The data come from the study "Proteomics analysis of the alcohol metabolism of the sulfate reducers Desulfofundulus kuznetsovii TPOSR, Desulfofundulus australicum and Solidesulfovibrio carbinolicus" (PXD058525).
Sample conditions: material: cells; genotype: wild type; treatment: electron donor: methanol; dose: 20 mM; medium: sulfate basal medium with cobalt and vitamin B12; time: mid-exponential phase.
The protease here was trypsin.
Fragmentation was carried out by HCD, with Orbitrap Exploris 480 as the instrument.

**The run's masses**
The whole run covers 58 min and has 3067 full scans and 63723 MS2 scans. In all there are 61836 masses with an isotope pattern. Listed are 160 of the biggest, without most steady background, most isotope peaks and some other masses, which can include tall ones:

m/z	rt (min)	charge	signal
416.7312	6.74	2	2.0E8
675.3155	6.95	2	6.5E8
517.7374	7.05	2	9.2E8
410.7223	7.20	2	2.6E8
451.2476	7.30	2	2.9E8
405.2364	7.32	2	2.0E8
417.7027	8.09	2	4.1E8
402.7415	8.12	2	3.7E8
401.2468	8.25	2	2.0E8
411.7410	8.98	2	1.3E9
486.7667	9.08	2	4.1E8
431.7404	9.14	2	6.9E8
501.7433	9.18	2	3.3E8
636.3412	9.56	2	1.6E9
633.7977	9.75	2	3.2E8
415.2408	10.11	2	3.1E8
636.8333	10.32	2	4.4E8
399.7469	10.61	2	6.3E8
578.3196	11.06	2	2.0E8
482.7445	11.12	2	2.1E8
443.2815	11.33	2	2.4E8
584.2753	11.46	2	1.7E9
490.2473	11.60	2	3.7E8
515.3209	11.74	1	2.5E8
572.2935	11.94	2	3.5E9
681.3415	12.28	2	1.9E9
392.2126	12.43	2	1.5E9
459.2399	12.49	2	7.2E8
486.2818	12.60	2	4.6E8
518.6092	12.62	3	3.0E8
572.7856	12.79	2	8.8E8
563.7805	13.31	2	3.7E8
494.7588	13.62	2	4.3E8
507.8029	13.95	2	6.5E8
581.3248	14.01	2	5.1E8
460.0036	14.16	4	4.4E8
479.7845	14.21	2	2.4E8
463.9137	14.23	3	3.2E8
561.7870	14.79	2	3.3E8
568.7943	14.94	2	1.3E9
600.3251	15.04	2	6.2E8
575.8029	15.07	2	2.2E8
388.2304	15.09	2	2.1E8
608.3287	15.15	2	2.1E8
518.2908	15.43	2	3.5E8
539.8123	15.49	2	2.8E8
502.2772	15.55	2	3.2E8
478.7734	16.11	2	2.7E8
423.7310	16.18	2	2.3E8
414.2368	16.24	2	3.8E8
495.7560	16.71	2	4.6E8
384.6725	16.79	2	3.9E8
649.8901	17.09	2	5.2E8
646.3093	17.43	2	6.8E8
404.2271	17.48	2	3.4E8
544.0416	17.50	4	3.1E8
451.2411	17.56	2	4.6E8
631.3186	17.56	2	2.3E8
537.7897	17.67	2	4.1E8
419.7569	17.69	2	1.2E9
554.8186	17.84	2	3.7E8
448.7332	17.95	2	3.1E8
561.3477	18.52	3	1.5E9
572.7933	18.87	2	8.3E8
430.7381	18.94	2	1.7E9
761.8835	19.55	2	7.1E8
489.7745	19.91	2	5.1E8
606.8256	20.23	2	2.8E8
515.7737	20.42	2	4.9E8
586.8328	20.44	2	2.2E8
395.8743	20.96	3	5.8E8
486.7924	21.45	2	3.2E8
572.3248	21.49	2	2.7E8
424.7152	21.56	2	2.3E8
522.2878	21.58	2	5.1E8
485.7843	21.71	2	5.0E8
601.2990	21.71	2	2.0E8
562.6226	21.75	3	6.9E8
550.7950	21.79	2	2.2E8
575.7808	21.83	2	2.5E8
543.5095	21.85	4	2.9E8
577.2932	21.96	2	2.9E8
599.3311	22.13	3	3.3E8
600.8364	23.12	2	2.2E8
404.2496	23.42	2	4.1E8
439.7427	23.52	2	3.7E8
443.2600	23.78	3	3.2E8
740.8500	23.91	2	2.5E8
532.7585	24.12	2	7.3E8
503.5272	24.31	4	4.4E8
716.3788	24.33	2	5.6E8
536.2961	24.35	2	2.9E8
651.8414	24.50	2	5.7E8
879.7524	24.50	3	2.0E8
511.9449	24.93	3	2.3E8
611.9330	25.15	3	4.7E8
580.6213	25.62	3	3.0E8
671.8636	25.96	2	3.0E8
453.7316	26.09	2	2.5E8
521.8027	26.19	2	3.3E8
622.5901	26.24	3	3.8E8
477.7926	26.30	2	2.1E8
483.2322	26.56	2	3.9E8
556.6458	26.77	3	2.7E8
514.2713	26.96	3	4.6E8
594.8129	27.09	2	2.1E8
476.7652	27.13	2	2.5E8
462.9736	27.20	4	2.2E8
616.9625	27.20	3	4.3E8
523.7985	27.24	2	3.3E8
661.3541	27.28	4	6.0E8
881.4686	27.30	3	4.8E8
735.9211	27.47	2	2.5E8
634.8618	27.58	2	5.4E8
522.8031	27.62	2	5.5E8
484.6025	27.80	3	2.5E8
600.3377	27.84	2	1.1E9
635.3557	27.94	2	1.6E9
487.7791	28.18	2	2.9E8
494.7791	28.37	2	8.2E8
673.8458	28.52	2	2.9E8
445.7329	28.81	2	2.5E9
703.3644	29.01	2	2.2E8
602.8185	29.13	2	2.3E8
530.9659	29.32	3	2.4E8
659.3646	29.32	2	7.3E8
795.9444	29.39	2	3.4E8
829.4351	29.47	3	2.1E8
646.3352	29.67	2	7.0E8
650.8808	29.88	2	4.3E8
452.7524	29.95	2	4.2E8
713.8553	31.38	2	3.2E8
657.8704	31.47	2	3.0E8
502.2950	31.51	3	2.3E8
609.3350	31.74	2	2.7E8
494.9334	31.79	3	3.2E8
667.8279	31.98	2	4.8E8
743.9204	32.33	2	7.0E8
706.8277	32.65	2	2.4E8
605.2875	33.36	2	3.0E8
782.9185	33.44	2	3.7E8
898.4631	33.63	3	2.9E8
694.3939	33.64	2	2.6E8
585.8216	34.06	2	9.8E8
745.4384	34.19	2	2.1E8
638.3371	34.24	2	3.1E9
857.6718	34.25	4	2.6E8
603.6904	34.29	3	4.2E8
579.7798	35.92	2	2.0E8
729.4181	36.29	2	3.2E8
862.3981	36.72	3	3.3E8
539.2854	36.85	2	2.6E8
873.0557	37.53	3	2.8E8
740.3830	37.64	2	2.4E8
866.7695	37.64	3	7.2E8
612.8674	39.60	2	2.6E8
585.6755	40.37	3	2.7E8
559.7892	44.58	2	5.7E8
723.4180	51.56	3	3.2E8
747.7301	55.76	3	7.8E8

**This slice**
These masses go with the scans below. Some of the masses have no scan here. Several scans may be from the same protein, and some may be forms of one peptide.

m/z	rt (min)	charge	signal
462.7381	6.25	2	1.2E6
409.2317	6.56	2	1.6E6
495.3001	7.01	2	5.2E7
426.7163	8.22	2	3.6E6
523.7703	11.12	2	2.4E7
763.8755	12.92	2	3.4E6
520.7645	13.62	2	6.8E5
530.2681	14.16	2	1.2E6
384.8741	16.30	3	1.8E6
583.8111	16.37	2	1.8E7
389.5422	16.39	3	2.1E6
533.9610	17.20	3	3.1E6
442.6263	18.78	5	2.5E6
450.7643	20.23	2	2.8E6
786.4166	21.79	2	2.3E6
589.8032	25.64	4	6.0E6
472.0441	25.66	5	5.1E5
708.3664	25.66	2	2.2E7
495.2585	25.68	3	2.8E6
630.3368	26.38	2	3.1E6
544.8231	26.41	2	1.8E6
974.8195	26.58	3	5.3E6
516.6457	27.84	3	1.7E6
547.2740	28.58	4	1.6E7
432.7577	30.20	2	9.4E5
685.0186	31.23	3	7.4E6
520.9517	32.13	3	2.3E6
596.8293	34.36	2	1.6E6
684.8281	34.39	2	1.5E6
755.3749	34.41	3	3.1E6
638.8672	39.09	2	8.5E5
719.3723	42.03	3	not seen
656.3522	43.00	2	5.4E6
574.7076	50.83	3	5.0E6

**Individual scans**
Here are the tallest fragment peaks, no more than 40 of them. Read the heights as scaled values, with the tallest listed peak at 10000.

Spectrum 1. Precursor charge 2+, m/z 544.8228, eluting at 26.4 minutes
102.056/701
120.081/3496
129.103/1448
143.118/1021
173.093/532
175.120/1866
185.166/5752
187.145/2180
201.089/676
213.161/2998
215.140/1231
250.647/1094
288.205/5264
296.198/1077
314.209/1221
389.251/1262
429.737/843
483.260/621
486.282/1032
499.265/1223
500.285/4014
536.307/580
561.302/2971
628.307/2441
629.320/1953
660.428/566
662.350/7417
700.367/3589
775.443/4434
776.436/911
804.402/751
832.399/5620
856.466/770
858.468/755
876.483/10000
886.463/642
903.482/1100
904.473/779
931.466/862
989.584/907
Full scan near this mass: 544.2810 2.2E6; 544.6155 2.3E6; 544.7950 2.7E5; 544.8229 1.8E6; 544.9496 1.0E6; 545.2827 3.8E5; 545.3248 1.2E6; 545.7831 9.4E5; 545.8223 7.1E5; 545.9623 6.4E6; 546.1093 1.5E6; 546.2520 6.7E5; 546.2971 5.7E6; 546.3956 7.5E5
Fragment matches:
y1 175.120
a2 185.166
int LT-CO 187.145
b2 213.161
int LT 215.140
y2 288.205
b3-H2O 296.198
b3 314.209
y3 389.251
y8-H2O(2+) 429.737
y9-H2O(2+) 486.282
prec-NH3(2+) 536.307
y5 561.302
y6 662.350
y8-H2O 858.468
y8 876.483
Candidates:
#1 VLTLTGDTLR - firm
Probable second peptide in the scan: NRIDEFGVAEPDIR, 3+, precursor 544.28. Ions: b4 499.265, y4 500.285, b5 628.307, y6 700.367, b7 832.399, b8 931.466

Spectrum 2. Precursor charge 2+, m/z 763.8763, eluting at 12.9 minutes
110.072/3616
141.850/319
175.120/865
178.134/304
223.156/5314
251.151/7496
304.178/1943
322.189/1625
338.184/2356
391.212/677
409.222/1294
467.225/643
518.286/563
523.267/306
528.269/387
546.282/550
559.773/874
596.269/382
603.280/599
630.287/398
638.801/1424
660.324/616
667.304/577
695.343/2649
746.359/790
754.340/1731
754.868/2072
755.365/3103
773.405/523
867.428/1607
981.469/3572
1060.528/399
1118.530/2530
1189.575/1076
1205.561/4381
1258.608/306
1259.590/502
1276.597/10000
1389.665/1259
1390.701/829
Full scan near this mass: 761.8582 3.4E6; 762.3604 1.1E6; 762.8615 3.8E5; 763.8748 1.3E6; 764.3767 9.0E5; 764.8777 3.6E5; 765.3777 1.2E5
Fragment matches:
Imm-H 110.072
y1 175.120
a2 223.156
b2 251.151
b3-H2O 304.178
b3 322.189
y2 338.184
b4-H2O 391.212
b4 409.222
y3 467.225
a5 518.286
b5-H2O 528.269
b5 546.282
y9(2+) 559.773
y4 596.269
y10(2+) 603.280
y11-NH3(2+) 630.287
y11(2+) 638.801
b6 660.324
y5 667.304
y12(2+) 695.343
y6 754.340
prec-H2O(2+) 754.868
prec-NH3(2+) 755.365
b7 773.405
y7 867.428
y8 981.469
b10 1060.528
y9 1118.530
b11 1189.575
y10 1205.561
y11 1276.597
Candidates:
#1 HLASHNLSAEEYR - firm

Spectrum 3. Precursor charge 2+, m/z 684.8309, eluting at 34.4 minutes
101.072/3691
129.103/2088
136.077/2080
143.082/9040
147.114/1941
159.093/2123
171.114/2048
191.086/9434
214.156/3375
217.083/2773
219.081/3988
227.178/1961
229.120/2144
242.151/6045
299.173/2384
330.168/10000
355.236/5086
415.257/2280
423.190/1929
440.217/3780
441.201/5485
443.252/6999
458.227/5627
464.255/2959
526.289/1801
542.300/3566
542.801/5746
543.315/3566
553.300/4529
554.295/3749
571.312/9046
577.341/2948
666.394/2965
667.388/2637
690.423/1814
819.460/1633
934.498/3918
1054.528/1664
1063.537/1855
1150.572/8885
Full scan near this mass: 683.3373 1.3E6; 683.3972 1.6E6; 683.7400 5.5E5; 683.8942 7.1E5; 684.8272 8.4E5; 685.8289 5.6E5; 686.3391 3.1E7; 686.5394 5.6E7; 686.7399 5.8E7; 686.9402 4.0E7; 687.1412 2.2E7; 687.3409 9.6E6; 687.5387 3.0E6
Fragment matches:
y1-H2O 129.103
y1 147.114
a2 191.086
b2 219.081
int EILS 443.252
y4 464.255
y5 577.341
y6 690.423
y7 819.460
y8 934.498
y9 1063.537
y10 1150.572
Candidates:
#1 SMSEDEILSMVK - firm

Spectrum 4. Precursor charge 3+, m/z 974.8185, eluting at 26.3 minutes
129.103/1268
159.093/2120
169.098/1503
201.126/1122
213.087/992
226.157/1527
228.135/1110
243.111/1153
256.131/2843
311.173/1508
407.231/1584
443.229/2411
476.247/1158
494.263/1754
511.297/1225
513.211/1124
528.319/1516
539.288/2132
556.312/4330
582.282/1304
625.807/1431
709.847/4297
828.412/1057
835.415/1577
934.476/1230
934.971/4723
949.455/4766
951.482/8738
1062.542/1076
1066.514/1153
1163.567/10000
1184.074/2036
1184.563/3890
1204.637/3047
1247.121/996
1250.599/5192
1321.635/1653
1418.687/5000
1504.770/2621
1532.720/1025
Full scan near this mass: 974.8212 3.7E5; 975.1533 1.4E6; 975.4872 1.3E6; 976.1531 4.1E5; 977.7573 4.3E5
Fragment matches:
y1-H2O 129.103
Imm-W 159.093
int PA 169.098
b2 201.126
int PD 213.087
int PK 226.157
int NI 228.135
int QN 243.111
int PAS 256.131
b3-H2O 311.173
y3 407.231
b4 443.229
y9(2+) 476.247
y4 494.263
int NPDW 513.211
a5 528.319
b5-NH3 539.288
b5 556.312
y11(2+) 582.282
y12(2+) 625.807
y14(2+) 709.847
b15-NH3(2+) 828.412
y9 951.482
y10 1066.514
y11 1163.567
y22(2+) 1184.074
b11 1204.637
y12 1250.599
y13 1321.635
y14 1418.687
b13 1504.770
y15 1532.720
Candidates:
#1 VTQNIPKPNPDWNPASPDPSSSVSPYK - firm

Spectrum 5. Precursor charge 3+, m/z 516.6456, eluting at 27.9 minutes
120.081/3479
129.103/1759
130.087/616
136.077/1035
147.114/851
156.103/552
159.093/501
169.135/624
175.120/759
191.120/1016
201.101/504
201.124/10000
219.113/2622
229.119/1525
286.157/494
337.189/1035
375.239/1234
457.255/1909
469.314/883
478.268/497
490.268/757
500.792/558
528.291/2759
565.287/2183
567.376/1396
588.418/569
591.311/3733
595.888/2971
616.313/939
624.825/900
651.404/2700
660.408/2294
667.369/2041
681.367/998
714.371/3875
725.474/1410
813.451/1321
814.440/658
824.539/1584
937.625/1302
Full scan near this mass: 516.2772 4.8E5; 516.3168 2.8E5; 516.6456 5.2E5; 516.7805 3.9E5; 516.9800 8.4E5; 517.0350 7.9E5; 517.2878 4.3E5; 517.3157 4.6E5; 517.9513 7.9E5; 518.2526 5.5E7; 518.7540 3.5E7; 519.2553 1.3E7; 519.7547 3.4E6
Fragment matches:
y1-H2O 129.103
y1-NH3 130.087
y1 147.114
a2 201.124
b2 229.119
y8(2+) 469.314
y10(2+) 567.376
y11(2+) 595.888
y12-H2O(2+) 651.404
y12(2+) 660.408
y6 725.474
y7 824.539
y8 937.625
Candidates:
#1 DIEGPVLVHVLTKK - firm

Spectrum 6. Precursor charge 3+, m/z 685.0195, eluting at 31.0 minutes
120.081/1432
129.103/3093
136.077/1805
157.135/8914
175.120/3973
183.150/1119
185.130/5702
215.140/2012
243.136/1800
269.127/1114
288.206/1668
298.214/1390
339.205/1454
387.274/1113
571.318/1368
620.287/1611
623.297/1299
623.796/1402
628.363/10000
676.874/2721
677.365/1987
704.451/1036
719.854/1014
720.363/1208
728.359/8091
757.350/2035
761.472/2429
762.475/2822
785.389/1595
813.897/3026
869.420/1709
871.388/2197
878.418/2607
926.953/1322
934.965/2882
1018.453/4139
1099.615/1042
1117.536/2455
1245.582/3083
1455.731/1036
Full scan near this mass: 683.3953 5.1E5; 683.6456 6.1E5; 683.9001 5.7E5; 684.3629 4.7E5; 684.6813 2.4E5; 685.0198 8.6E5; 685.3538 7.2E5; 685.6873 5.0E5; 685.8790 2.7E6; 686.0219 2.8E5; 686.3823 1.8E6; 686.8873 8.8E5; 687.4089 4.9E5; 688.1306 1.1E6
Fragment matches:
Imm-F 120.081
a2 157.135
y1 175.120
b2 185.130
int LE-CO 215.140
int LE 243.136
int GNP 269.127
b3 298.214
int PIQ 339.205
y5 620.287
y10(2+) 623.297
y10(2+)+i 623.796
b7-H2O 677.365
y12-NH3(2+) 719.854
y12(2+) 728.359
y6 757.350
y13(2+) 785.389
y14(2+) 813.897
y15-H2O(2+) 869.420
y7 871.388
y15(2+) 878.418
y16(2+) 934.965
y8 1018.453
y9 1117.536
y10 1245.582
y12 1455.731
Candidates:
#1 AILEGNPIQVFNHGQMER - firm

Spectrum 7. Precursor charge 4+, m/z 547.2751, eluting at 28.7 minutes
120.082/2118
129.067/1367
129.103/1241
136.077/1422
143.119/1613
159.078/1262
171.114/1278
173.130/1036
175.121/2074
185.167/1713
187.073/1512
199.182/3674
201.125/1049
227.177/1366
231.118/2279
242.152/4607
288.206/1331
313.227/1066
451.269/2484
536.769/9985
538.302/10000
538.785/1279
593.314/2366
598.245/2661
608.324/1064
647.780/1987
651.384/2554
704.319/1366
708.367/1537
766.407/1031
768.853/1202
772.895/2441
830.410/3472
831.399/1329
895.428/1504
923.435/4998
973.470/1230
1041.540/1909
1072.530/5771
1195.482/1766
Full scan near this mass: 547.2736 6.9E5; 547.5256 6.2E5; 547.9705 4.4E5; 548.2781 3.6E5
Fragment matches:
Imm-F 120.082
b2 129.067
Imm-Y 136.077
int GL-CO 143.119
int GE-CO 159.078
int GL 171.114
int IS-CO 173.130
y1 175.121
int GE 187.073
int IS 201.125
b3 242.152
y2 288.206
y3 451.269
y4 538.302
y5 651.384
y6 766.407
y14(2+) 772.895
y15(2+) 830.410
y17(2+) 923.435
y9 1041.540
Candidates:
#1 AGLVGEDGATHHGAFDISYLR - firm

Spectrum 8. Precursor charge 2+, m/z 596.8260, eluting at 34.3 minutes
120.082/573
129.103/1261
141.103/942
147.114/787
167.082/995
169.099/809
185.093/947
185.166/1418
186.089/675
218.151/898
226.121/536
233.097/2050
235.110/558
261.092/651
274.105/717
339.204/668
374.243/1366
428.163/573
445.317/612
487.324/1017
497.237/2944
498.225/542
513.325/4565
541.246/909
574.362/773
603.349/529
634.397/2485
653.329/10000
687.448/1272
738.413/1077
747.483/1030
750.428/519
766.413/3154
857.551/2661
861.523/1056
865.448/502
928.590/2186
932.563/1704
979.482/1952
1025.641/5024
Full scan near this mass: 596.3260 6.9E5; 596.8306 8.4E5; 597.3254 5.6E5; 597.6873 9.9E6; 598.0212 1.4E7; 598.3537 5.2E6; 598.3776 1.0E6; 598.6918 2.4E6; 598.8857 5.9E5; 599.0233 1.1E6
Fragment matches:
Imm-F 120.082
y1-H2O 129.103
y1 147.114
y2 218.151
a2 233.097
b2 261.092
y4 374.243
b4-H2O 428.163
y5 487.324
b5-H2O 541.246
y6 634.397
y7 747.483
y8 861.523
y9 932.563
Candidates:
#1 EMANLFLGVAK - firm

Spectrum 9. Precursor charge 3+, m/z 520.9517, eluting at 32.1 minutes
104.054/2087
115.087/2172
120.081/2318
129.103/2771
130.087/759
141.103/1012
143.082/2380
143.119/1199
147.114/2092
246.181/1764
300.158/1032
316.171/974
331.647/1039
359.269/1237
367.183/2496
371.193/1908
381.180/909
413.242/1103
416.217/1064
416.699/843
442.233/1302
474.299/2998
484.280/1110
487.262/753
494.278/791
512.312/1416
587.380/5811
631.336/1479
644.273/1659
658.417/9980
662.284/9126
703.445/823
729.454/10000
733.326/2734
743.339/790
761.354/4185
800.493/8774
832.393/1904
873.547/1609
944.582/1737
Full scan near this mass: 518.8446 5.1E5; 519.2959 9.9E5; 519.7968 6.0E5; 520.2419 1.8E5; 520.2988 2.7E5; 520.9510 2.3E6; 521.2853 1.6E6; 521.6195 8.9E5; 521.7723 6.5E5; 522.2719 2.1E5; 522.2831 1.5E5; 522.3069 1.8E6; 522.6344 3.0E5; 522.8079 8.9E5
Fragment matches:
Imm-M 104.054
int AA-CO 115.087
y1-H2O 129.103
y1-NH3 130.087
int AA 143.082
y1 147.114
y2 246.181
int EAV 300.158
b6(2+) 331.647
y3 359.269
int EAVA 371.193
b7(2+) 381.180
int ALDI 413.242
int KSEA 416.217
b8(2+) 416.699
y4 474.299
y5 587.380
b6-H2O 644.273
y6 658.417
b6 662.284
y7 729.454
b7-H2O 743.339
b7 761.354
y8 800.493
b8 832.393
Candidates:
#1 MDKSEAVAAALDIVK - firm

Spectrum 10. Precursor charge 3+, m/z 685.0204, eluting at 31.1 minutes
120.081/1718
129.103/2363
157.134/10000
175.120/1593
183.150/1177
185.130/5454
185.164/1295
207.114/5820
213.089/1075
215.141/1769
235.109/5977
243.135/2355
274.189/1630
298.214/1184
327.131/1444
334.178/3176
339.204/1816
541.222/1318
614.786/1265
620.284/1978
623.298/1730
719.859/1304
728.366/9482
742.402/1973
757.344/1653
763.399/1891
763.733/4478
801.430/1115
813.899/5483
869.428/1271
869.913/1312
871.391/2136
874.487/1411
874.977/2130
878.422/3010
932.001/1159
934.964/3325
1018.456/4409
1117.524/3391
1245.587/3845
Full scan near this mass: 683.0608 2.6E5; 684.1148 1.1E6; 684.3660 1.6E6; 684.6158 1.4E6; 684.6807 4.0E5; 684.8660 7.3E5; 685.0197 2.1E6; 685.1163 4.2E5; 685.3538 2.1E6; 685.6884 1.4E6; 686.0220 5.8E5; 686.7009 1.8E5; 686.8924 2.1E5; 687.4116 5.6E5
Same precursor as scan 6 and at about the same time. Recurring here: that scan's y8, y9, y10, y10(2+), y12(2+), y14(2+), y15(2+) and y16(2+).
Fragment matches:
Imm-F 120.081
a2 157.134
y1 175.120
b2 185.130
int LE-CO 215.141
int LE 243.135
b3 298.214
int PIQ 339.204
y10-NH3(2+) 614.786
y5 620.284
y10(2+) 623.298
y12-NH3(2+) 719.859
y12(2+) 728.366
y6 757.344
y14(2+) 813.899
y15-NH3(2+) 869.913
y7 871.391
y15(2+) 878.422
y16(2+) 934.964
y8 1018.456
y9 1117.524
y10 1245.587
Candidates:
#1 AILEGNPIQVFNHGQMER - firm

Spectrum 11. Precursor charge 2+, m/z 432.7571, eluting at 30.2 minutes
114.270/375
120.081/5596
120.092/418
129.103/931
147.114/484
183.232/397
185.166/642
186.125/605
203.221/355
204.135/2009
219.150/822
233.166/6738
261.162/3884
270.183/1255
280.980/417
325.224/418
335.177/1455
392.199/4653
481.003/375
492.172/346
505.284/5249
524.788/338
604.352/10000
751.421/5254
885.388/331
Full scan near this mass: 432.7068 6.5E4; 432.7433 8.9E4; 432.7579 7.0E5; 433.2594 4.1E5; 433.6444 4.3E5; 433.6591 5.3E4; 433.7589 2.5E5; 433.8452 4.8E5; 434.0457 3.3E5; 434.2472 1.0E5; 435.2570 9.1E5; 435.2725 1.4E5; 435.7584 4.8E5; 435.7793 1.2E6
Fragment matches:
Imm-F 120.081
y1-H2O 129.103
y1 147.114
y2-H2O 186.125
y2 204.135
a2 233.166
b2 261.162
int VLG 270.183
y3 335.177
y4 392.199
y5 505.284
y6 604.352
y7 751.421
Candidates:
#1 IFVLGMGK - firm

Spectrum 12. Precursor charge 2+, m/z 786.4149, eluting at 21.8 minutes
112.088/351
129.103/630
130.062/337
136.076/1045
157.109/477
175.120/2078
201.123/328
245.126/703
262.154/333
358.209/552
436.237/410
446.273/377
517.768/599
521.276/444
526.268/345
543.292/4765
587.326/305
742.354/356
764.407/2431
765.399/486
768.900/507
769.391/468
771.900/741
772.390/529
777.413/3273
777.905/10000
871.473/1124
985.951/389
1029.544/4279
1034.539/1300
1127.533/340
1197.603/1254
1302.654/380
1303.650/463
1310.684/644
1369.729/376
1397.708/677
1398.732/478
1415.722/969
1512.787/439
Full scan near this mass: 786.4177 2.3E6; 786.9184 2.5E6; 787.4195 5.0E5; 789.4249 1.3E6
Fragment matches:
Imm-R-NH3 112.088
Imm-Y 136.076
y1-H2O 157.109
y1 175.120
int IS 201.123
y2-NH3 245.126
y2 262.154
y3-NH3 358.209
b8(2+) 436.237
b9(2+) 517.768
y4-NH3 521.276
b5-NH3 526.268
b5 543.292
b7 772.390
prec-H2O(2+) 777.413
prec-NH3(2+) 777.905
b8 871.473
y8 1029.544
b9 1034.539
y9-NH3 1127.533
b10 1197.603
y11 1302.654
y11+i 1303.650
b11 1310.684
a12 1369.729
b12 1397.708
y12 1415.722
Candidates:
#1 RLGTDTQVYYISR - firm

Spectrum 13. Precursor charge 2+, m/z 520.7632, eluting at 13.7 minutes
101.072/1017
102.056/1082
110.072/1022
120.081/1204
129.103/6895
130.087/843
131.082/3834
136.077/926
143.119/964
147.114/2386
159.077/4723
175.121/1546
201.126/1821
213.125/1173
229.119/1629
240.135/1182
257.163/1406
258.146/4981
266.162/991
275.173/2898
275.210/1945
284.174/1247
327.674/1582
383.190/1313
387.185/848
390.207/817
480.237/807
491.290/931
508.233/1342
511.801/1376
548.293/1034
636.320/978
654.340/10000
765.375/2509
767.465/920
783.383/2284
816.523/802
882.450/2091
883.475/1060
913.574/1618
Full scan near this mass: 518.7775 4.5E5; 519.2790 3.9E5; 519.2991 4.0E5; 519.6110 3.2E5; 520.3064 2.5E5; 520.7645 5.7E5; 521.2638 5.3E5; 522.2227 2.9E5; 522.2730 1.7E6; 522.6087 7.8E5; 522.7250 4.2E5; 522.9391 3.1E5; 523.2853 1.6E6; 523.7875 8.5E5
Fragment matches:
Imm-E 102.056
Imm-H 110.072
y1-H2O 129.103
y1-NH3 130.087
a2 131.082
y1 147.114
b2 159.077
int VE-CO 201.126
int VE 229.119
b3-H2O 240.135
b3 258.146
y2-H2O 266.162
y2 284.174
y5(2+) 327.674
y6-H2O(2+) 383.190
int PSWH 508.233
y5 654.340
y6-H2O 765.375
y6 783.383
y7 882.450
Candidates:
#1 SAVEPSWHK - firm

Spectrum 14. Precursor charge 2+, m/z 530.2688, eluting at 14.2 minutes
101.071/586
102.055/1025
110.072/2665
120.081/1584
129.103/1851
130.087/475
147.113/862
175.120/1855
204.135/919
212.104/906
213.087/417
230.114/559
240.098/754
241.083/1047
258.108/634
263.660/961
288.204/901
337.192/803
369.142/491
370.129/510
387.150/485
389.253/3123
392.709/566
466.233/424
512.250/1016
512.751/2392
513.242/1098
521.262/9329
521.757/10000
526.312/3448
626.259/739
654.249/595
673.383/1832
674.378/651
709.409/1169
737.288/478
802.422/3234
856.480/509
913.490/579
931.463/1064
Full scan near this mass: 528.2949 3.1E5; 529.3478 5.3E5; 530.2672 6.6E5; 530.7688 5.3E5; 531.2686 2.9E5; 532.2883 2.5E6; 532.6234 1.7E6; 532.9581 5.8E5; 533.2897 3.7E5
Fragment matches:
a1 101.071
Imm-E 102.055
Imm-H 110.072
Imm-F 120.081
y1 175.120
a2 230.114
b2-H2O 240.098
b2-NH3 241.083
b2 258.108
y4(2+) 263.660
y2 288.204
y5(2+) 337.192
b3-H2O 369.142
b3-NH3 370.129
b3 387.150
y3 389.253
y6-H2O(2+) 392.709
y7(2+) 466.233
prec-H2O(2+) 521.262
prec-NH3(2+) 521.757
y4 526.312
b5-NH3 654.249
y5 673.383
y6 802.422
y7 931.463
Candidates:
#1 QEEFHTLR - firm

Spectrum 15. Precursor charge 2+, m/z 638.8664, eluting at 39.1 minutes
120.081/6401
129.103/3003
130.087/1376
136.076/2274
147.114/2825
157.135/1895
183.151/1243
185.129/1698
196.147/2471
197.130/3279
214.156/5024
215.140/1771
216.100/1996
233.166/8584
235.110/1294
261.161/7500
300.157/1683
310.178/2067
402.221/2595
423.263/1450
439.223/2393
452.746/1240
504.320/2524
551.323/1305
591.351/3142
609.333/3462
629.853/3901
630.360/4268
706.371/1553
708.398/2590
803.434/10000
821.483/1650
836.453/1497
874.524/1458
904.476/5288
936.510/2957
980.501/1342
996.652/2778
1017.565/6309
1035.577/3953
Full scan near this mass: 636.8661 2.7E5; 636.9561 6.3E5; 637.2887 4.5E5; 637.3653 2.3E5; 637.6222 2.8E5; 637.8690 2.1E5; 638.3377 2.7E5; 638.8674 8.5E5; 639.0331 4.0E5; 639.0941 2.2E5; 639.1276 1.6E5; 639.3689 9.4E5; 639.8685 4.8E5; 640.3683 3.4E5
Fragment matches:
y1-H2O 129.103
y1-NH3 130.087
Imm-Y 136.076
y1 147.114
a2 214.156
int GEL 300.157
y2 310.178
y3 423.263
b4-NH3 439.223
b5-H2O 551.323
y5 609.333
y6 708.398
y7 821.483
b8-H2O 836.453
y8 936.510
y9-H2O 1017.565
y9 1035.577
Candidates:
#1 QLVDLVGELYK - firm

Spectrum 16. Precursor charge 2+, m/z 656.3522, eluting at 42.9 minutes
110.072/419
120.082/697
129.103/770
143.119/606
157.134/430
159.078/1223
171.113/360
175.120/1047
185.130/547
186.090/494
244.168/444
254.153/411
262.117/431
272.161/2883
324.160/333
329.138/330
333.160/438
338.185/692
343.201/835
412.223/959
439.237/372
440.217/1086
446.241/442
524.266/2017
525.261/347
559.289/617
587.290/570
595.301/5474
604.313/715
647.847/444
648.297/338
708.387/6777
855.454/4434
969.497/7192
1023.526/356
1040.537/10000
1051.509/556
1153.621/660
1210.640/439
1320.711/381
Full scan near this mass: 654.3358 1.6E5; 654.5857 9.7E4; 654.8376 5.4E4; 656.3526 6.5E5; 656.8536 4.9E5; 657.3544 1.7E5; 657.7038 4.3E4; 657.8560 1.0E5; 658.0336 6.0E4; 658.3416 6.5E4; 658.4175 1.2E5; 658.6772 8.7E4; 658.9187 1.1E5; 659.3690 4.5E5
Fragment matches:
Imm-F 120.082
int GI-CO 143.119
int IA-CO 157.134
b2 159.078
int GI 171.113
y1 175.120
int IA 185.130
int AN 186.090
a3 244.168
b3-H2O 254.153
b3 272.161
int ANF 333.160
y2 338.185
b4 343.201
b5-H2O 439.237
b5-NH3 440.217
int IANF 446.241
y3 524.266
b6-NH3 587.290
y4 595.301
b6 604.313
prec-NH3(2+) 647.847
y5 708.387
y6 855.454
y7 969.497
y8-NH3 1023.526
y8 1040.537
y9 1153.621
y10 1210.640
Candidates:
#1 TGIANFIAWYR - firm

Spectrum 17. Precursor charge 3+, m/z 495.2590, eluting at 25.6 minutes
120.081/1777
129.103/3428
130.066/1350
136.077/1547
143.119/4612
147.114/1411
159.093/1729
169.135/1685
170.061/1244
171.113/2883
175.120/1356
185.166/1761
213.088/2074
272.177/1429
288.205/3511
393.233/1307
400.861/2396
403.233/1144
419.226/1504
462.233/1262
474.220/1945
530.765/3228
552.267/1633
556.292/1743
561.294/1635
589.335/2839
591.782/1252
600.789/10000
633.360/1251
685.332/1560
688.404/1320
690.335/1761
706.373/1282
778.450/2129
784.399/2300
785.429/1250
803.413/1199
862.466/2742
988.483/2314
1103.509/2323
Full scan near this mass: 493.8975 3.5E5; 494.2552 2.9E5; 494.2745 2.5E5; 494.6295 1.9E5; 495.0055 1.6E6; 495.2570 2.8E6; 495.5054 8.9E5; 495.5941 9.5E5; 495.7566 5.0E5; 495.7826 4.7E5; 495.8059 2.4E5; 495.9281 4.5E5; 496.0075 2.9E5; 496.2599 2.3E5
Fragment matches:
Imm-F 120.081
y1-H2O 129.103
a2 143.119
y1 147.114
b2 171.113
int PD 213.088
y11(3+) 400.861
y4 419.226
y10(2+) 552.267
y5 556.292
y11-H2O(2+) 591.782
y11(2+) 600.789
y6 685.332
y7 784.399
y9 988.483
y10 1103.509
Candidates:
#1 LGLPDGFVEHGSQK - firm

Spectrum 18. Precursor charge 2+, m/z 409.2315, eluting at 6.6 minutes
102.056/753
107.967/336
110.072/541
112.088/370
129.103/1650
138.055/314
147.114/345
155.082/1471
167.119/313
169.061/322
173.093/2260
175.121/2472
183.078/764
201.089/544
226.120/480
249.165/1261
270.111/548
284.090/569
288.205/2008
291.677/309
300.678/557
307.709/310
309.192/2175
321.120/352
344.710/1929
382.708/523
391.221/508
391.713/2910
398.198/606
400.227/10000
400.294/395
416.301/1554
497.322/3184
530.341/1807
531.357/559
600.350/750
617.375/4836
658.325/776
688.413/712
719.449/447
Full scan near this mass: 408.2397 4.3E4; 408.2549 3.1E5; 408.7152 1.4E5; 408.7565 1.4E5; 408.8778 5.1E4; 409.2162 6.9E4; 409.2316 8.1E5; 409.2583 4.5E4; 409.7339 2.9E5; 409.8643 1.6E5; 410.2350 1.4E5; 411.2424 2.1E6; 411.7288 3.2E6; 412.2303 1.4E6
Fragment matches:
a1 102.056
Imm-R-NH3 112.088
a2 173.093
y1 175.121
b2-H2O 183.078
b2 201.089
b3-H2O 270.111
y2 288.205
y5-NH3(2+) 300.678
y5(2+) 309.192
y6(2+) 344.710
prec-H2O(2+) 400.227
y3 416.301
y4 530.341
y5-NH3 600.350
y5 617.375
y6 688.413
Candidates:
#1 EASNKLR - firm

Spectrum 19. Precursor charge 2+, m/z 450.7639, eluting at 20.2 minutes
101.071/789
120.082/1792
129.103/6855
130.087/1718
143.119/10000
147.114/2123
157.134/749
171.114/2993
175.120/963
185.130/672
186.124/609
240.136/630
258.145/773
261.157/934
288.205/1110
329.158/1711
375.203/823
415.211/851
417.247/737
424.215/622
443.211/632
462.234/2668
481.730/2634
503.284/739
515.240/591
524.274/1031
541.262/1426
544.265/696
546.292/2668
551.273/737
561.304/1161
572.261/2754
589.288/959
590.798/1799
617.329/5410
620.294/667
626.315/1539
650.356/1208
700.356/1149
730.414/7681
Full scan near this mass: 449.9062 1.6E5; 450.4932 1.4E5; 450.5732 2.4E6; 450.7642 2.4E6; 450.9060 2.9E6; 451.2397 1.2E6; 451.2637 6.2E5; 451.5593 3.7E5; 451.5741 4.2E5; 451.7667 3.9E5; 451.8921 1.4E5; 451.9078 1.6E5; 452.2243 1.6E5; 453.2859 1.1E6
Fragment matches:
a2 143.119
int LA-CO 157.134
b2 171.114
y1 175.120
int LA 185.130
y2 288.205
y3 417.247
y4 546.292
y5 617.329
y6 730.414
Candidates:
#1 AVLAEEIR - firm
Probable second peptide in the scan: GRDWGKFDIQK, 3+, precursor 450.57. Ions: y1 147.114, b3 329.158, y4 503.284, b4 515.240, b5 572.261, y5 650.356, b6 700.356

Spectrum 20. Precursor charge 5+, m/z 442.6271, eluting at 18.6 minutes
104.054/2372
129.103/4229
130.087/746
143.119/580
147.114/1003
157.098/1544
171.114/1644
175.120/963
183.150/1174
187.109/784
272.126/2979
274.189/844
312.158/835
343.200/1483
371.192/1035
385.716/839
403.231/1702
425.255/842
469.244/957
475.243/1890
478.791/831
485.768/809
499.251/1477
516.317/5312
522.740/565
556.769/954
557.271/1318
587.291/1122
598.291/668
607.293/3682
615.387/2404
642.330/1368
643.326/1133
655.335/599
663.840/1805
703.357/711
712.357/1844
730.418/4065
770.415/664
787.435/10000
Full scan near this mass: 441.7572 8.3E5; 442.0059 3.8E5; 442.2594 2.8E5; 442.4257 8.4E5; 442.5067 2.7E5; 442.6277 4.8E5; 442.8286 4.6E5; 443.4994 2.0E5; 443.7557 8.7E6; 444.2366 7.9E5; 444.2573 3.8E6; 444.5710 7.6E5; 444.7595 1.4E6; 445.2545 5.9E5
Fragment matches: -
Candidates: no reliable match

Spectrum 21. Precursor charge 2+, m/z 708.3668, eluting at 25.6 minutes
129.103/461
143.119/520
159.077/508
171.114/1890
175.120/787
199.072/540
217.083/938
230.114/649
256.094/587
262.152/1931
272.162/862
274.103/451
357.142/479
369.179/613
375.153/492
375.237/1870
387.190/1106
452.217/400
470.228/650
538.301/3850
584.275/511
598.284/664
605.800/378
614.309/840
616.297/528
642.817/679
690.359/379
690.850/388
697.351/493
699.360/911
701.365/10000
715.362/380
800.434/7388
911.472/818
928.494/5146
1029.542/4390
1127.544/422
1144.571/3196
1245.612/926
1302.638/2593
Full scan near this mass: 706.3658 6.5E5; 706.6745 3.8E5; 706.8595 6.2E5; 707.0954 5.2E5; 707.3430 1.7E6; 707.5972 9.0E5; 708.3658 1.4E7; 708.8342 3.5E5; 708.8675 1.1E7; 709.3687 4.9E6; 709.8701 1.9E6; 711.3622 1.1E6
Compared with scan 12, this peptide measures about 156.10 Da lighter. The peaks in common include scan 12's y1, y2, y8 and y11. Shifted by that mass: scan 12's b5 to 387.190 (b4 here), b7 to 616.297 (b6 here), b8 to 715.362 (b7 here).
Fragment matches:
a2 143.119
int GT 159.077
b2 171.114
y1 175.120
int TD-H2O 199.072
int TD 217.083
int TQ 230.114
int GTD-H2O 256.094
y2 262.152
b3 272.162
int GTD 274.103
b4-H2O 369.179
int GTDT 375.153
y3 375.237
b4 387.190
b5-H2O 470.228
y4 538.301
b6-H2O 598.284
y10-H2O(2+) 614.309
b6 616.297
y11-H2O(2+) 642.817
b7-H2O 697.351
prec-H2O(2+) 699.360
y5 701.365
b7 715.362
y6 800.434
y7-NH3 911.472
y7 928.494
y8 1029.542
y9-NH3 1127.544
y9 1144.571
y10 1245.612
y11 1302.638
Candidates:
#1 LGTDTQVYYISR - firm

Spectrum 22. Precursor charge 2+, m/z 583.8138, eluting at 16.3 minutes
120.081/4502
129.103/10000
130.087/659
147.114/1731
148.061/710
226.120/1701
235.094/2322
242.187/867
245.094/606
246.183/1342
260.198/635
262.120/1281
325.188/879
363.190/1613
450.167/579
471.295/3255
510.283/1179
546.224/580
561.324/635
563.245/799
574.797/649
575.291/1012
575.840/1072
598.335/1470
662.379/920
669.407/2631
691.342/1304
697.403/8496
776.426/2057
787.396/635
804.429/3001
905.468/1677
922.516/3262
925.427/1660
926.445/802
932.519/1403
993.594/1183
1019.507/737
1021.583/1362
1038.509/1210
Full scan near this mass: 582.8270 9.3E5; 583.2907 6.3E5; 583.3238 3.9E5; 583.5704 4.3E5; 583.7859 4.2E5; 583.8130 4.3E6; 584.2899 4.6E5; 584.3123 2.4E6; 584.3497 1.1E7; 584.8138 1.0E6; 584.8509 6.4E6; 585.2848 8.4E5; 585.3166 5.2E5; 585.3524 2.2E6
Fragment matches:
y1 148.061
y2 235.094
b2 242.187
y3 363.190
b9(2+) 510.283
prec-H2O(2+) 574.797
prec-NH3(2+) 575.291
b6 691.342
b7-NH3 787.396
b7 804.429
y8 925.427
b8 932.519
y9 1038.509
Candidates:
#1 KLGDNYLKSE - good

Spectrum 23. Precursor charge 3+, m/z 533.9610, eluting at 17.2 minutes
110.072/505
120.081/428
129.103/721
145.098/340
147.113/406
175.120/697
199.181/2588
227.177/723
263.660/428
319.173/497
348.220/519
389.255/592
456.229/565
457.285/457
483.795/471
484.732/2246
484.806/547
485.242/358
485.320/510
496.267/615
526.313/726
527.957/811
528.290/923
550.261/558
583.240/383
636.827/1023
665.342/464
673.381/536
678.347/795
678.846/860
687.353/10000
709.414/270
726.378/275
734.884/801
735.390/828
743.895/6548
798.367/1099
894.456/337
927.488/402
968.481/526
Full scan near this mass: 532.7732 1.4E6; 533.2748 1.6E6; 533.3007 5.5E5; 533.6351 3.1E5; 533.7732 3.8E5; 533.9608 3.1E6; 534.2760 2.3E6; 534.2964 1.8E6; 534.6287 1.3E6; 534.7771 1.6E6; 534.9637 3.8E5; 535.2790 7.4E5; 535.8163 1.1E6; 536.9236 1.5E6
Compared with scan 14, the neutral mass is about 540.34 Da heavier. Recurring here: scan 14's y1, y3, y4, y4(2+) and y5. Moved by the same mass: that scan's b3 to 927.488 (b8 here).
Fragment matches:
Imm-H 110.072
Imm-F 120.081
y1 175.120
a2 199.181
b2 227.177
y4(2+) 263.660
y3 389.255
y12(3+) 496.267
y4 526.313
prec-H2O(3+) 527.957
prec-NH3(3+) 528.290
y10(2+) 636.827
y5 673.381
y11-H2O(2+) 678.347
y11-NH3(2+) 678.846
y11(2+) 687.353
y12-H2O(2+) 734.884
y12-NH3(2+) 735.390
y12(2+) 743.895
b8 927.488
Candidates:
#1 ILTGRQEEFHTLR - firm

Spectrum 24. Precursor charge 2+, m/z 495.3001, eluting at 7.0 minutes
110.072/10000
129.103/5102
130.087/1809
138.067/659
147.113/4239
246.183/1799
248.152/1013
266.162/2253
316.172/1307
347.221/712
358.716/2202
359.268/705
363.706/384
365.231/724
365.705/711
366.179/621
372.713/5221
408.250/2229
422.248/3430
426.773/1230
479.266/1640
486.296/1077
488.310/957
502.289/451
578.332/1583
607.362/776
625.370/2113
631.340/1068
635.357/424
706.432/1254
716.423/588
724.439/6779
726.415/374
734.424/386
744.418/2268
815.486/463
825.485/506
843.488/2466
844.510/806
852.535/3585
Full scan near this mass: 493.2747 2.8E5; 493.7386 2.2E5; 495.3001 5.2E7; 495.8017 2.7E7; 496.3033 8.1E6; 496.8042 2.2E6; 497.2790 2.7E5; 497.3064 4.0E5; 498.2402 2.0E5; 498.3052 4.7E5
Fragment matches:
Imm-H 110.072
y1-H2O 129.103
y1-NH3 130.087
y1 147.113
y2 246.183
b2-H2O 248.152
b2 266.162
b5(2+) 316.172
b3-H2O 347.221
y3 359.268
b6-H2O(2+) 363.706
b3 365.231
int VHE 366.179
b6(2+) 372.713
b7(2+) 422.248
y7(2+) 426.773
int VHEL 479.266
prec-H2O(2+) 486.296
y4 488.310
b4 502.289
y5-H2O 607.362
y5 625.370
b5 631.340
y6-H2O 706.432
a6 716.423
y6 724.439
b6-H2O 726.415
b6 744.418
b7-H2O 825.485
b7 843.488
y7 852.535
Candidates:
#1 HKVHELVK - firm

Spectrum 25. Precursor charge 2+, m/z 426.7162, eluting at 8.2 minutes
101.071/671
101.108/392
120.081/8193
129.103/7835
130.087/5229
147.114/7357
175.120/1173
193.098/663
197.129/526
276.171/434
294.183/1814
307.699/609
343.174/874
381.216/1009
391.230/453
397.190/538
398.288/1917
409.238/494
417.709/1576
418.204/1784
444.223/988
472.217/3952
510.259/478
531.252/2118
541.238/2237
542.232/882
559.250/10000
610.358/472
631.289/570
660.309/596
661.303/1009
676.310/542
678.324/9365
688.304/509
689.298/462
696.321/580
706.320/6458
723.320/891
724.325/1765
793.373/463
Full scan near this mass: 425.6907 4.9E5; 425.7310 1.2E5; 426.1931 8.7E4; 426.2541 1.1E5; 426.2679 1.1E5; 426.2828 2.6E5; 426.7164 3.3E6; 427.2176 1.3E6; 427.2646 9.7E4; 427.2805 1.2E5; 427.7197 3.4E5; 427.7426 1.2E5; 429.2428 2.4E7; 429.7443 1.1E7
Fragment matches:
Imm-K 101.108
Imm-F 120.081
y1-H2O 129.103
y1-NH3 130.087
y1 147.114
y2-H2O 276.171
y2 294.183
b3 343.174
y3 381.216
prec-H2O(2+) 417.709
prec-NH3(2+) 418.204
a4 444.223
b4 472.217
y4 510.259
a5 531.252
b5-H2O 541.238
b5 559.250
a6 678.324
b6-H2O 688.304
b6-NH3 689.298
y6 696.321
b6 706.320
Candidates:
#1 RGEESFK - firm

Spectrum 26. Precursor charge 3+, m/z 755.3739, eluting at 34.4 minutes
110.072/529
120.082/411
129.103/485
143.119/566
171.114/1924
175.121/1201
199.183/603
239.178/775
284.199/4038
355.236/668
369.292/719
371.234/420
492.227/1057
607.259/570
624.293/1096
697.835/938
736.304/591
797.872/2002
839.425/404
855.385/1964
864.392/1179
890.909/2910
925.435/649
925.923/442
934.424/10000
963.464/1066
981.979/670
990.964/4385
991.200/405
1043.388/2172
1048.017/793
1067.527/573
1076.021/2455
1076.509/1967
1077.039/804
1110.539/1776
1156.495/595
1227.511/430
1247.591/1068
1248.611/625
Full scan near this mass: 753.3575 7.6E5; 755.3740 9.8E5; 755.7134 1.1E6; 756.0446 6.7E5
Fragment matches:
Imm-H 110.072
Imm-F 120.082
a2 143.119
b2 171.114
y1 175.121
b3 284.199
int GLLS 371.234
y4 492.227
y5 607.259
y10(2+) 624.293
y11(2+) 697.835
y6 736.304
y13(2+) 797.872
y14(2+) 855.385
y7 864.392
y15(2+) 890.909
y16(2+) 934.424
y8 963.464
y17(2+) 990.964
y19(2+) 1076.021
y9 1110.539
y10 1247.591
Candidates:
#1 IGLLSADAEFHFVKEDMADR - firm

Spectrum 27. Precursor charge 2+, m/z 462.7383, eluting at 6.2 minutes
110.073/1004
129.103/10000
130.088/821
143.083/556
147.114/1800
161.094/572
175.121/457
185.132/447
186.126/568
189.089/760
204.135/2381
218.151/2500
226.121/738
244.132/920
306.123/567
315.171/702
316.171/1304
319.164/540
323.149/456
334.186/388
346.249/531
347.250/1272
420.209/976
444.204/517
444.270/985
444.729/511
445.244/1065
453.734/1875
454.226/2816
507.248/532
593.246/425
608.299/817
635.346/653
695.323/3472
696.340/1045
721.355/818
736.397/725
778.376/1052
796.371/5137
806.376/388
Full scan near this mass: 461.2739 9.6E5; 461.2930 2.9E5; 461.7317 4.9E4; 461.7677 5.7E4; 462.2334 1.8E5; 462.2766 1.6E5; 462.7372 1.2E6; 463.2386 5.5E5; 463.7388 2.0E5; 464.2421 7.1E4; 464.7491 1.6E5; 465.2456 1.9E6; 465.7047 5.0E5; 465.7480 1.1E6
Fragment matches: -
Candidates: no confident match

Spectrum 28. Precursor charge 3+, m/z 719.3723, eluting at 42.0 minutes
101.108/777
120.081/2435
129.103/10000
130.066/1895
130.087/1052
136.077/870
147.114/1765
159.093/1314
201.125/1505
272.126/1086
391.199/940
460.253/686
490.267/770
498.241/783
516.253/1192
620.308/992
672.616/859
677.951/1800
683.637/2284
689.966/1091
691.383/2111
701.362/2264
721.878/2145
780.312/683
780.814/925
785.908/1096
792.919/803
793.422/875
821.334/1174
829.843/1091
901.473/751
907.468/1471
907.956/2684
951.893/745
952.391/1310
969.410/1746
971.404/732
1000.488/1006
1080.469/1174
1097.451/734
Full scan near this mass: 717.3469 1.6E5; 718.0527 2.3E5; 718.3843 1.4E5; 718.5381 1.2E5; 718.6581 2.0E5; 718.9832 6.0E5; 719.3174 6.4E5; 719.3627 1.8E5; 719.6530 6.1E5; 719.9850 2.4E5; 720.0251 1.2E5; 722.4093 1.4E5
Fragment matches: -
Candidates: unknown

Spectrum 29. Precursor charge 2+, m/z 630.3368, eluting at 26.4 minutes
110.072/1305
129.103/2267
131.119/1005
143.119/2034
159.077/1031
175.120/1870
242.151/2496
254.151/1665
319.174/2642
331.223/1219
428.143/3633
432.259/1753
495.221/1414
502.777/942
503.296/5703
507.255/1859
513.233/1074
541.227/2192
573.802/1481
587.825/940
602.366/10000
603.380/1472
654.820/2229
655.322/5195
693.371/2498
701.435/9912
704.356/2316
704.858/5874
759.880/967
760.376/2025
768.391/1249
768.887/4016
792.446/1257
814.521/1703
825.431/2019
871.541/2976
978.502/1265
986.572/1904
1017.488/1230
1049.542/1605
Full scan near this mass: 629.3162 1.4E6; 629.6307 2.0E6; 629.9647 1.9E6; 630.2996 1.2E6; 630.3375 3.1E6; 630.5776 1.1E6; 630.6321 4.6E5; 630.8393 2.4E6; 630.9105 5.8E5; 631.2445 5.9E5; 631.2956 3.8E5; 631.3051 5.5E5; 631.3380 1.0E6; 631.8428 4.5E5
Fragment matches:
a2 159.077
y1 175.120
int AIG 242.151
y3 319.174
b5-H2O 428.143
y4 432.259
y5 503.296
b6-H2O 541.227
y6 602.366
y7 701.435
y8 814.521
y9 871.541
y10 986.572
Candidates:
#1 EGSDGLVVAIGSR - firm
Probable second peptide in the scan: LPADAVGANYLR, 2+, precursor 630.34. Ions: y6 693.371, y7 792.446, y9 978.502, y10 1049.542

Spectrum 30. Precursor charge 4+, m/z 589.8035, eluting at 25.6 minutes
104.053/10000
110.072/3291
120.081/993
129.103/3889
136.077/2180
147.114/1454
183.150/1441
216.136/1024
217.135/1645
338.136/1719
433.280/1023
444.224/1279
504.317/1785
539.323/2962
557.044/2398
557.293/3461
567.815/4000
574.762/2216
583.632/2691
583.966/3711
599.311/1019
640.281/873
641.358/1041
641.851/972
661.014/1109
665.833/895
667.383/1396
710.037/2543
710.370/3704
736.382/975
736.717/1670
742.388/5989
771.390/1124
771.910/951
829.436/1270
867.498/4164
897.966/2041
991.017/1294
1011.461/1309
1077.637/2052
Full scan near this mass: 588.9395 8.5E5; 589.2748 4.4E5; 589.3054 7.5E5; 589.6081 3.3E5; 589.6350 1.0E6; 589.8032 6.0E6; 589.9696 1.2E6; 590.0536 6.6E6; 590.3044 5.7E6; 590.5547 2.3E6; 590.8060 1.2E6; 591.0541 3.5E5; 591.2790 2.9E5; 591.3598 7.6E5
Fragment matches:
Imm-M 104.053
Imm-H 110.072
Imm-F 120.081
y1-H2O 129.103
Imm-Y 136.077
y1 147.114
int SK 216.136
y4 433.280
y5 504.317
y10(2+) 539.323
y20(4+) 557.044
y20(4+)+i 557.293
b11(2+) 640.281
y18(3+) 661.014
y6 667.383
y19(3+) 710.037
y19(3+)+i 710.370
y20(3+) 742.388
y15(2+) 829.436
y8 867.498
y16(2+) 897.966
y18(2+) 991.017
y10 1077.637
Candidates:
#1 MPFSVHDNVDHPISLYAASKK - firm

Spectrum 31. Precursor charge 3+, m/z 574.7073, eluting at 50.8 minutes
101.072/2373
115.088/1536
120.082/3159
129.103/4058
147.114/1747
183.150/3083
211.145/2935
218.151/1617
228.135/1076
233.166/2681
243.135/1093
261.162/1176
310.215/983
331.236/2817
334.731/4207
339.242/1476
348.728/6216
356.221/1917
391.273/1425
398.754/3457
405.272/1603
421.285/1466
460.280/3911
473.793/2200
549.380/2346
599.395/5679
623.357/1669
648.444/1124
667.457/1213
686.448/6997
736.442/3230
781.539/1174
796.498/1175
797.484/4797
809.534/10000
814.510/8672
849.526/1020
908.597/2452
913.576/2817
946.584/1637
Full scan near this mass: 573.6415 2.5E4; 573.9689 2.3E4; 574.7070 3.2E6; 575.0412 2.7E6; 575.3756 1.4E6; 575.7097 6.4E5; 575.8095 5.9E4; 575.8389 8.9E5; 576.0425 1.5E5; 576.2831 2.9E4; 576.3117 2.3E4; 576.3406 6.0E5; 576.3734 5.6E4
Fragment matches:
Imm-Q 101.072
Imm-F 120.082
y1-H2O 129.103
y1 147.114
int PL-CO 183.150
int PL 211.145
y2 218.151
int VQ 228.135
a2 233.166
int LE 243.135
b2 261.162
int PLV 310.215
y3 331.236
int IKP 339.242
b6(2+) 348.728
int LLE 356.221
y7-H2O(2+) 398.754
b7(2+) 405.272
int PLPL 421.285
y4 460.280
b5 599.395
y6 686.448
a7 781.539
y7-H2O 796.498
y7-NH3 797.484
b7 809.534
y7 814.510
b8 908.597
y8 913.576
Candidates:
#1 FIKPLPLVQLLELAK - firm

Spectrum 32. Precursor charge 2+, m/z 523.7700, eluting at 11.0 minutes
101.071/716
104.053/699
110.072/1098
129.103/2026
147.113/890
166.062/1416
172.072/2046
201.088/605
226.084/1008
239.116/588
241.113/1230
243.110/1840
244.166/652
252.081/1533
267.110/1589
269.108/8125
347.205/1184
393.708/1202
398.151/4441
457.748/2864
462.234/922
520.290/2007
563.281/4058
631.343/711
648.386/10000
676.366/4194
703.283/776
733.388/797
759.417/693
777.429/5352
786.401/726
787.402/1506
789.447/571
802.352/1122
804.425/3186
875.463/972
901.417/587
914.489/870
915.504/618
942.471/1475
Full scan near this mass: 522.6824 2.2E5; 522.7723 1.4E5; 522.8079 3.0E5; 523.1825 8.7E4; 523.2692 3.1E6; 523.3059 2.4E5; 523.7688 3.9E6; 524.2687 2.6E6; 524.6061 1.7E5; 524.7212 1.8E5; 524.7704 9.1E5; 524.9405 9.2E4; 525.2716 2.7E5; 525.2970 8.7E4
Fragment matches:
Imm-Q 101.071
b2 172.072
b3-NH3 226.084
b3 243.110
y3 347.205
y7-H2O(2+) 393.708
y4 462.234
y5 563.281
y6 676.366
y7-NH3 787.402
y7 804.425
y8 875.463
Candidates:
#1 NGAQLTDTAR - firm
Probable second peptide in the scan: MHEPTFRK, 2+, precursor 523.27. Ions: y1 147.113, b2 269.108, b3 398.151, y5 648.386, y6 777.429, y7 914.489

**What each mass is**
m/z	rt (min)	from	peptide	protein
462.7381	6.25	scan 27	no label	-
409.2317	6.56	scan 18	EASNKLR	Molybdopterin oxidoreductase (A0A4P6HPV8)
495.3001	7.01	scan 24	HKVHELVK	Molybdopterin oxidoreductase (A0A4P6HPV8)
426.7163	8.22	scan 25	RGEESFK	dxs
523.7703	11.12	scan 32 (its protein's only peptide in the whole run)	NGAQLTDTAR	rpsP (rests on one peptide)
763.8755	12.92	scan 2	HLASHNLSAEEYR	Transcriptional regulator (A0A4P6HGE6)
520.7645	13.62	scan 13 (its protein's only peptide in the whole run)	SAVEPSWHK	Uncharacterized protein (A0A4P6HN62) (rests on one peptide)
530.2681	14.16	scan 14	QEEFHTLR	dxs
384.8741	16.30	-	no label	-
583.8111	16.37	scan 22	KLGDNYLKSE	Molybdopterin oxidoreductase (A0A4P6HPV8)
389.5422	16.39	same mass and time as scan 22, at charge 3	KLGDNYLKSE	Molybdopterin oxidoreductase (A0A4P6HPV8)
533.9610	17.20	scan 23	ILTGRQEEFHTLR	dxs
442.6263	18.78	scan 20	no label	-
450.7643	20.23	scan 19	AVLAEEIR	dxs
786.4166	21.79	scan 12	RLGTDTQVYYISR	Molybdopterin oxidoreductase (A0A4P6HPV8)
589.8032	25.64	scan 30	MPFSVHDNVDHPISLYAASKK	Capsular biosynthesis protein CpsI (A0A4P6HIW8)
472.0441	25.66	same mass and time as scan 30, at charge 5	MPFSVHDNVDHPISLYAASKK	Capsular biosynthesis protein CpsI (A0A4P6HIW8)
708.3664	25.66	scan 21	LGTDTQVYYISR	Molybdopterin oxidoreductase (A0A4P6HPV8)
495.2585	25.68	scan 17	LGLPDGFVEHGSQK	dxs
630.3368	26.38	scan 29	EGSDGLVVAIGSR	dxs
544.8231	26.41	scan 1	VLTLTGDTLR	Glycerate kinase (A0A4P6I2M9)
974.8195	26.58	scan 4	VTQNIPKPNPDWNPASPDPSSSVSPYK	Capsular biosynthesis protein CpsI (A0A4P6HIW8)
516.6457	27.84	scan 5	DIEGPVLVHVLTKK	dxs
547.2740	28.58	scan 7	AGLVGEDGATHHGAFDISYLR	dxs
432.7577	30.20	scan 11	IFVLGMGK	Glycerate kinase (A0A4P6I2M9)
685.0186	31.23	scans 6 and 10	AILEGNPIQVFNHGQMER	Capsular biosynthesis protein CpsI (A0A4P6HIW8)
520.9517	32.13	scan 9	MDKSEAVAAALDIVK	Transcriptional regulator (A0A4P6HGE6)
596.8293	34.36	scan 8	EMANLFLGVAK	Glycerate kinase (A0A4P6I2M9)
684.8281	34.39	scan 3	SMSEDEILSMVK	Transcriptional regulator (A0A4P6HGE6)
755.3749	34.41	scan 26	IGLLSADAEFHFVKEDMADR	Capsular biosynthesis protein CpsI (A0A4P6HIW8)
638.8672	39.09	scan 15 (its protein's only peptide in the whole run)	QLVDLVGELYK	DNA invertase (A0A4P6HQJ4) (rests on one peptide)
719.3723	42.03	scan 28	no label	-
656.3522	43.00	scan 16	TGIANFIAWYR	Capsular biosynthesis protein CpsI (A0A4P6HIW8)
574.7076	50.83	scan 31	FIKPLPLVQLLELAK	dxs

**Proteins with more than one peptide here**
- Scans 1, 8 and 11: 3 peptides of Glycerate kinase (C3Y92_12975, A0A4P6I2M9, Solidesulfovibrio carbinolicus). These scans cover residues 28-37, 55-62 and 313-323 of its 452 residues.
- Scans 2, 3 and 9: 3 peptides of Transcriptional regulator (C3Y92_02295, A0A4P6HGE6, Solidesulfovibrio carbinolicus). These scans cover residues 1-15, 22-33 and 86-98 of its 140 residues.
- Scans 4, 6, 10, 16, 26 and 30: 5 peptides of Capsular biosynthesis protein CpsI (C3Y92_00055, A0A4P6HIW8, Solidesulfovibrio carbinolicus). These scans cover residues 46-65, 137-157, 199-216, 231-257 and 320-330 of its 335 residues.
- Scans 5, 7, 14, 17, 19, 23, 25, 29 and 31: 9 peptides of 1-deoxy-D-xylulose-5-phosphate synthase (dxs, A0A4V0YQT4, Solidesulfovibrio carbinolicus). These scans cover residues 30-37, 88-100, 232-238, 275-288, 425-445, 506-518, 544-558 and 597-610 of its 633 residues.
- Scans 12, 18, 21, 22 and 24: 5 peptides of Molybdopterin oxidoreductase (C3Y92_08230, A0A4P6HPV8, Solidesulfovibrio carbinolicus). These scans cover residues 42-48, 208-215, 225-237 and 243-252 of its 252 residues.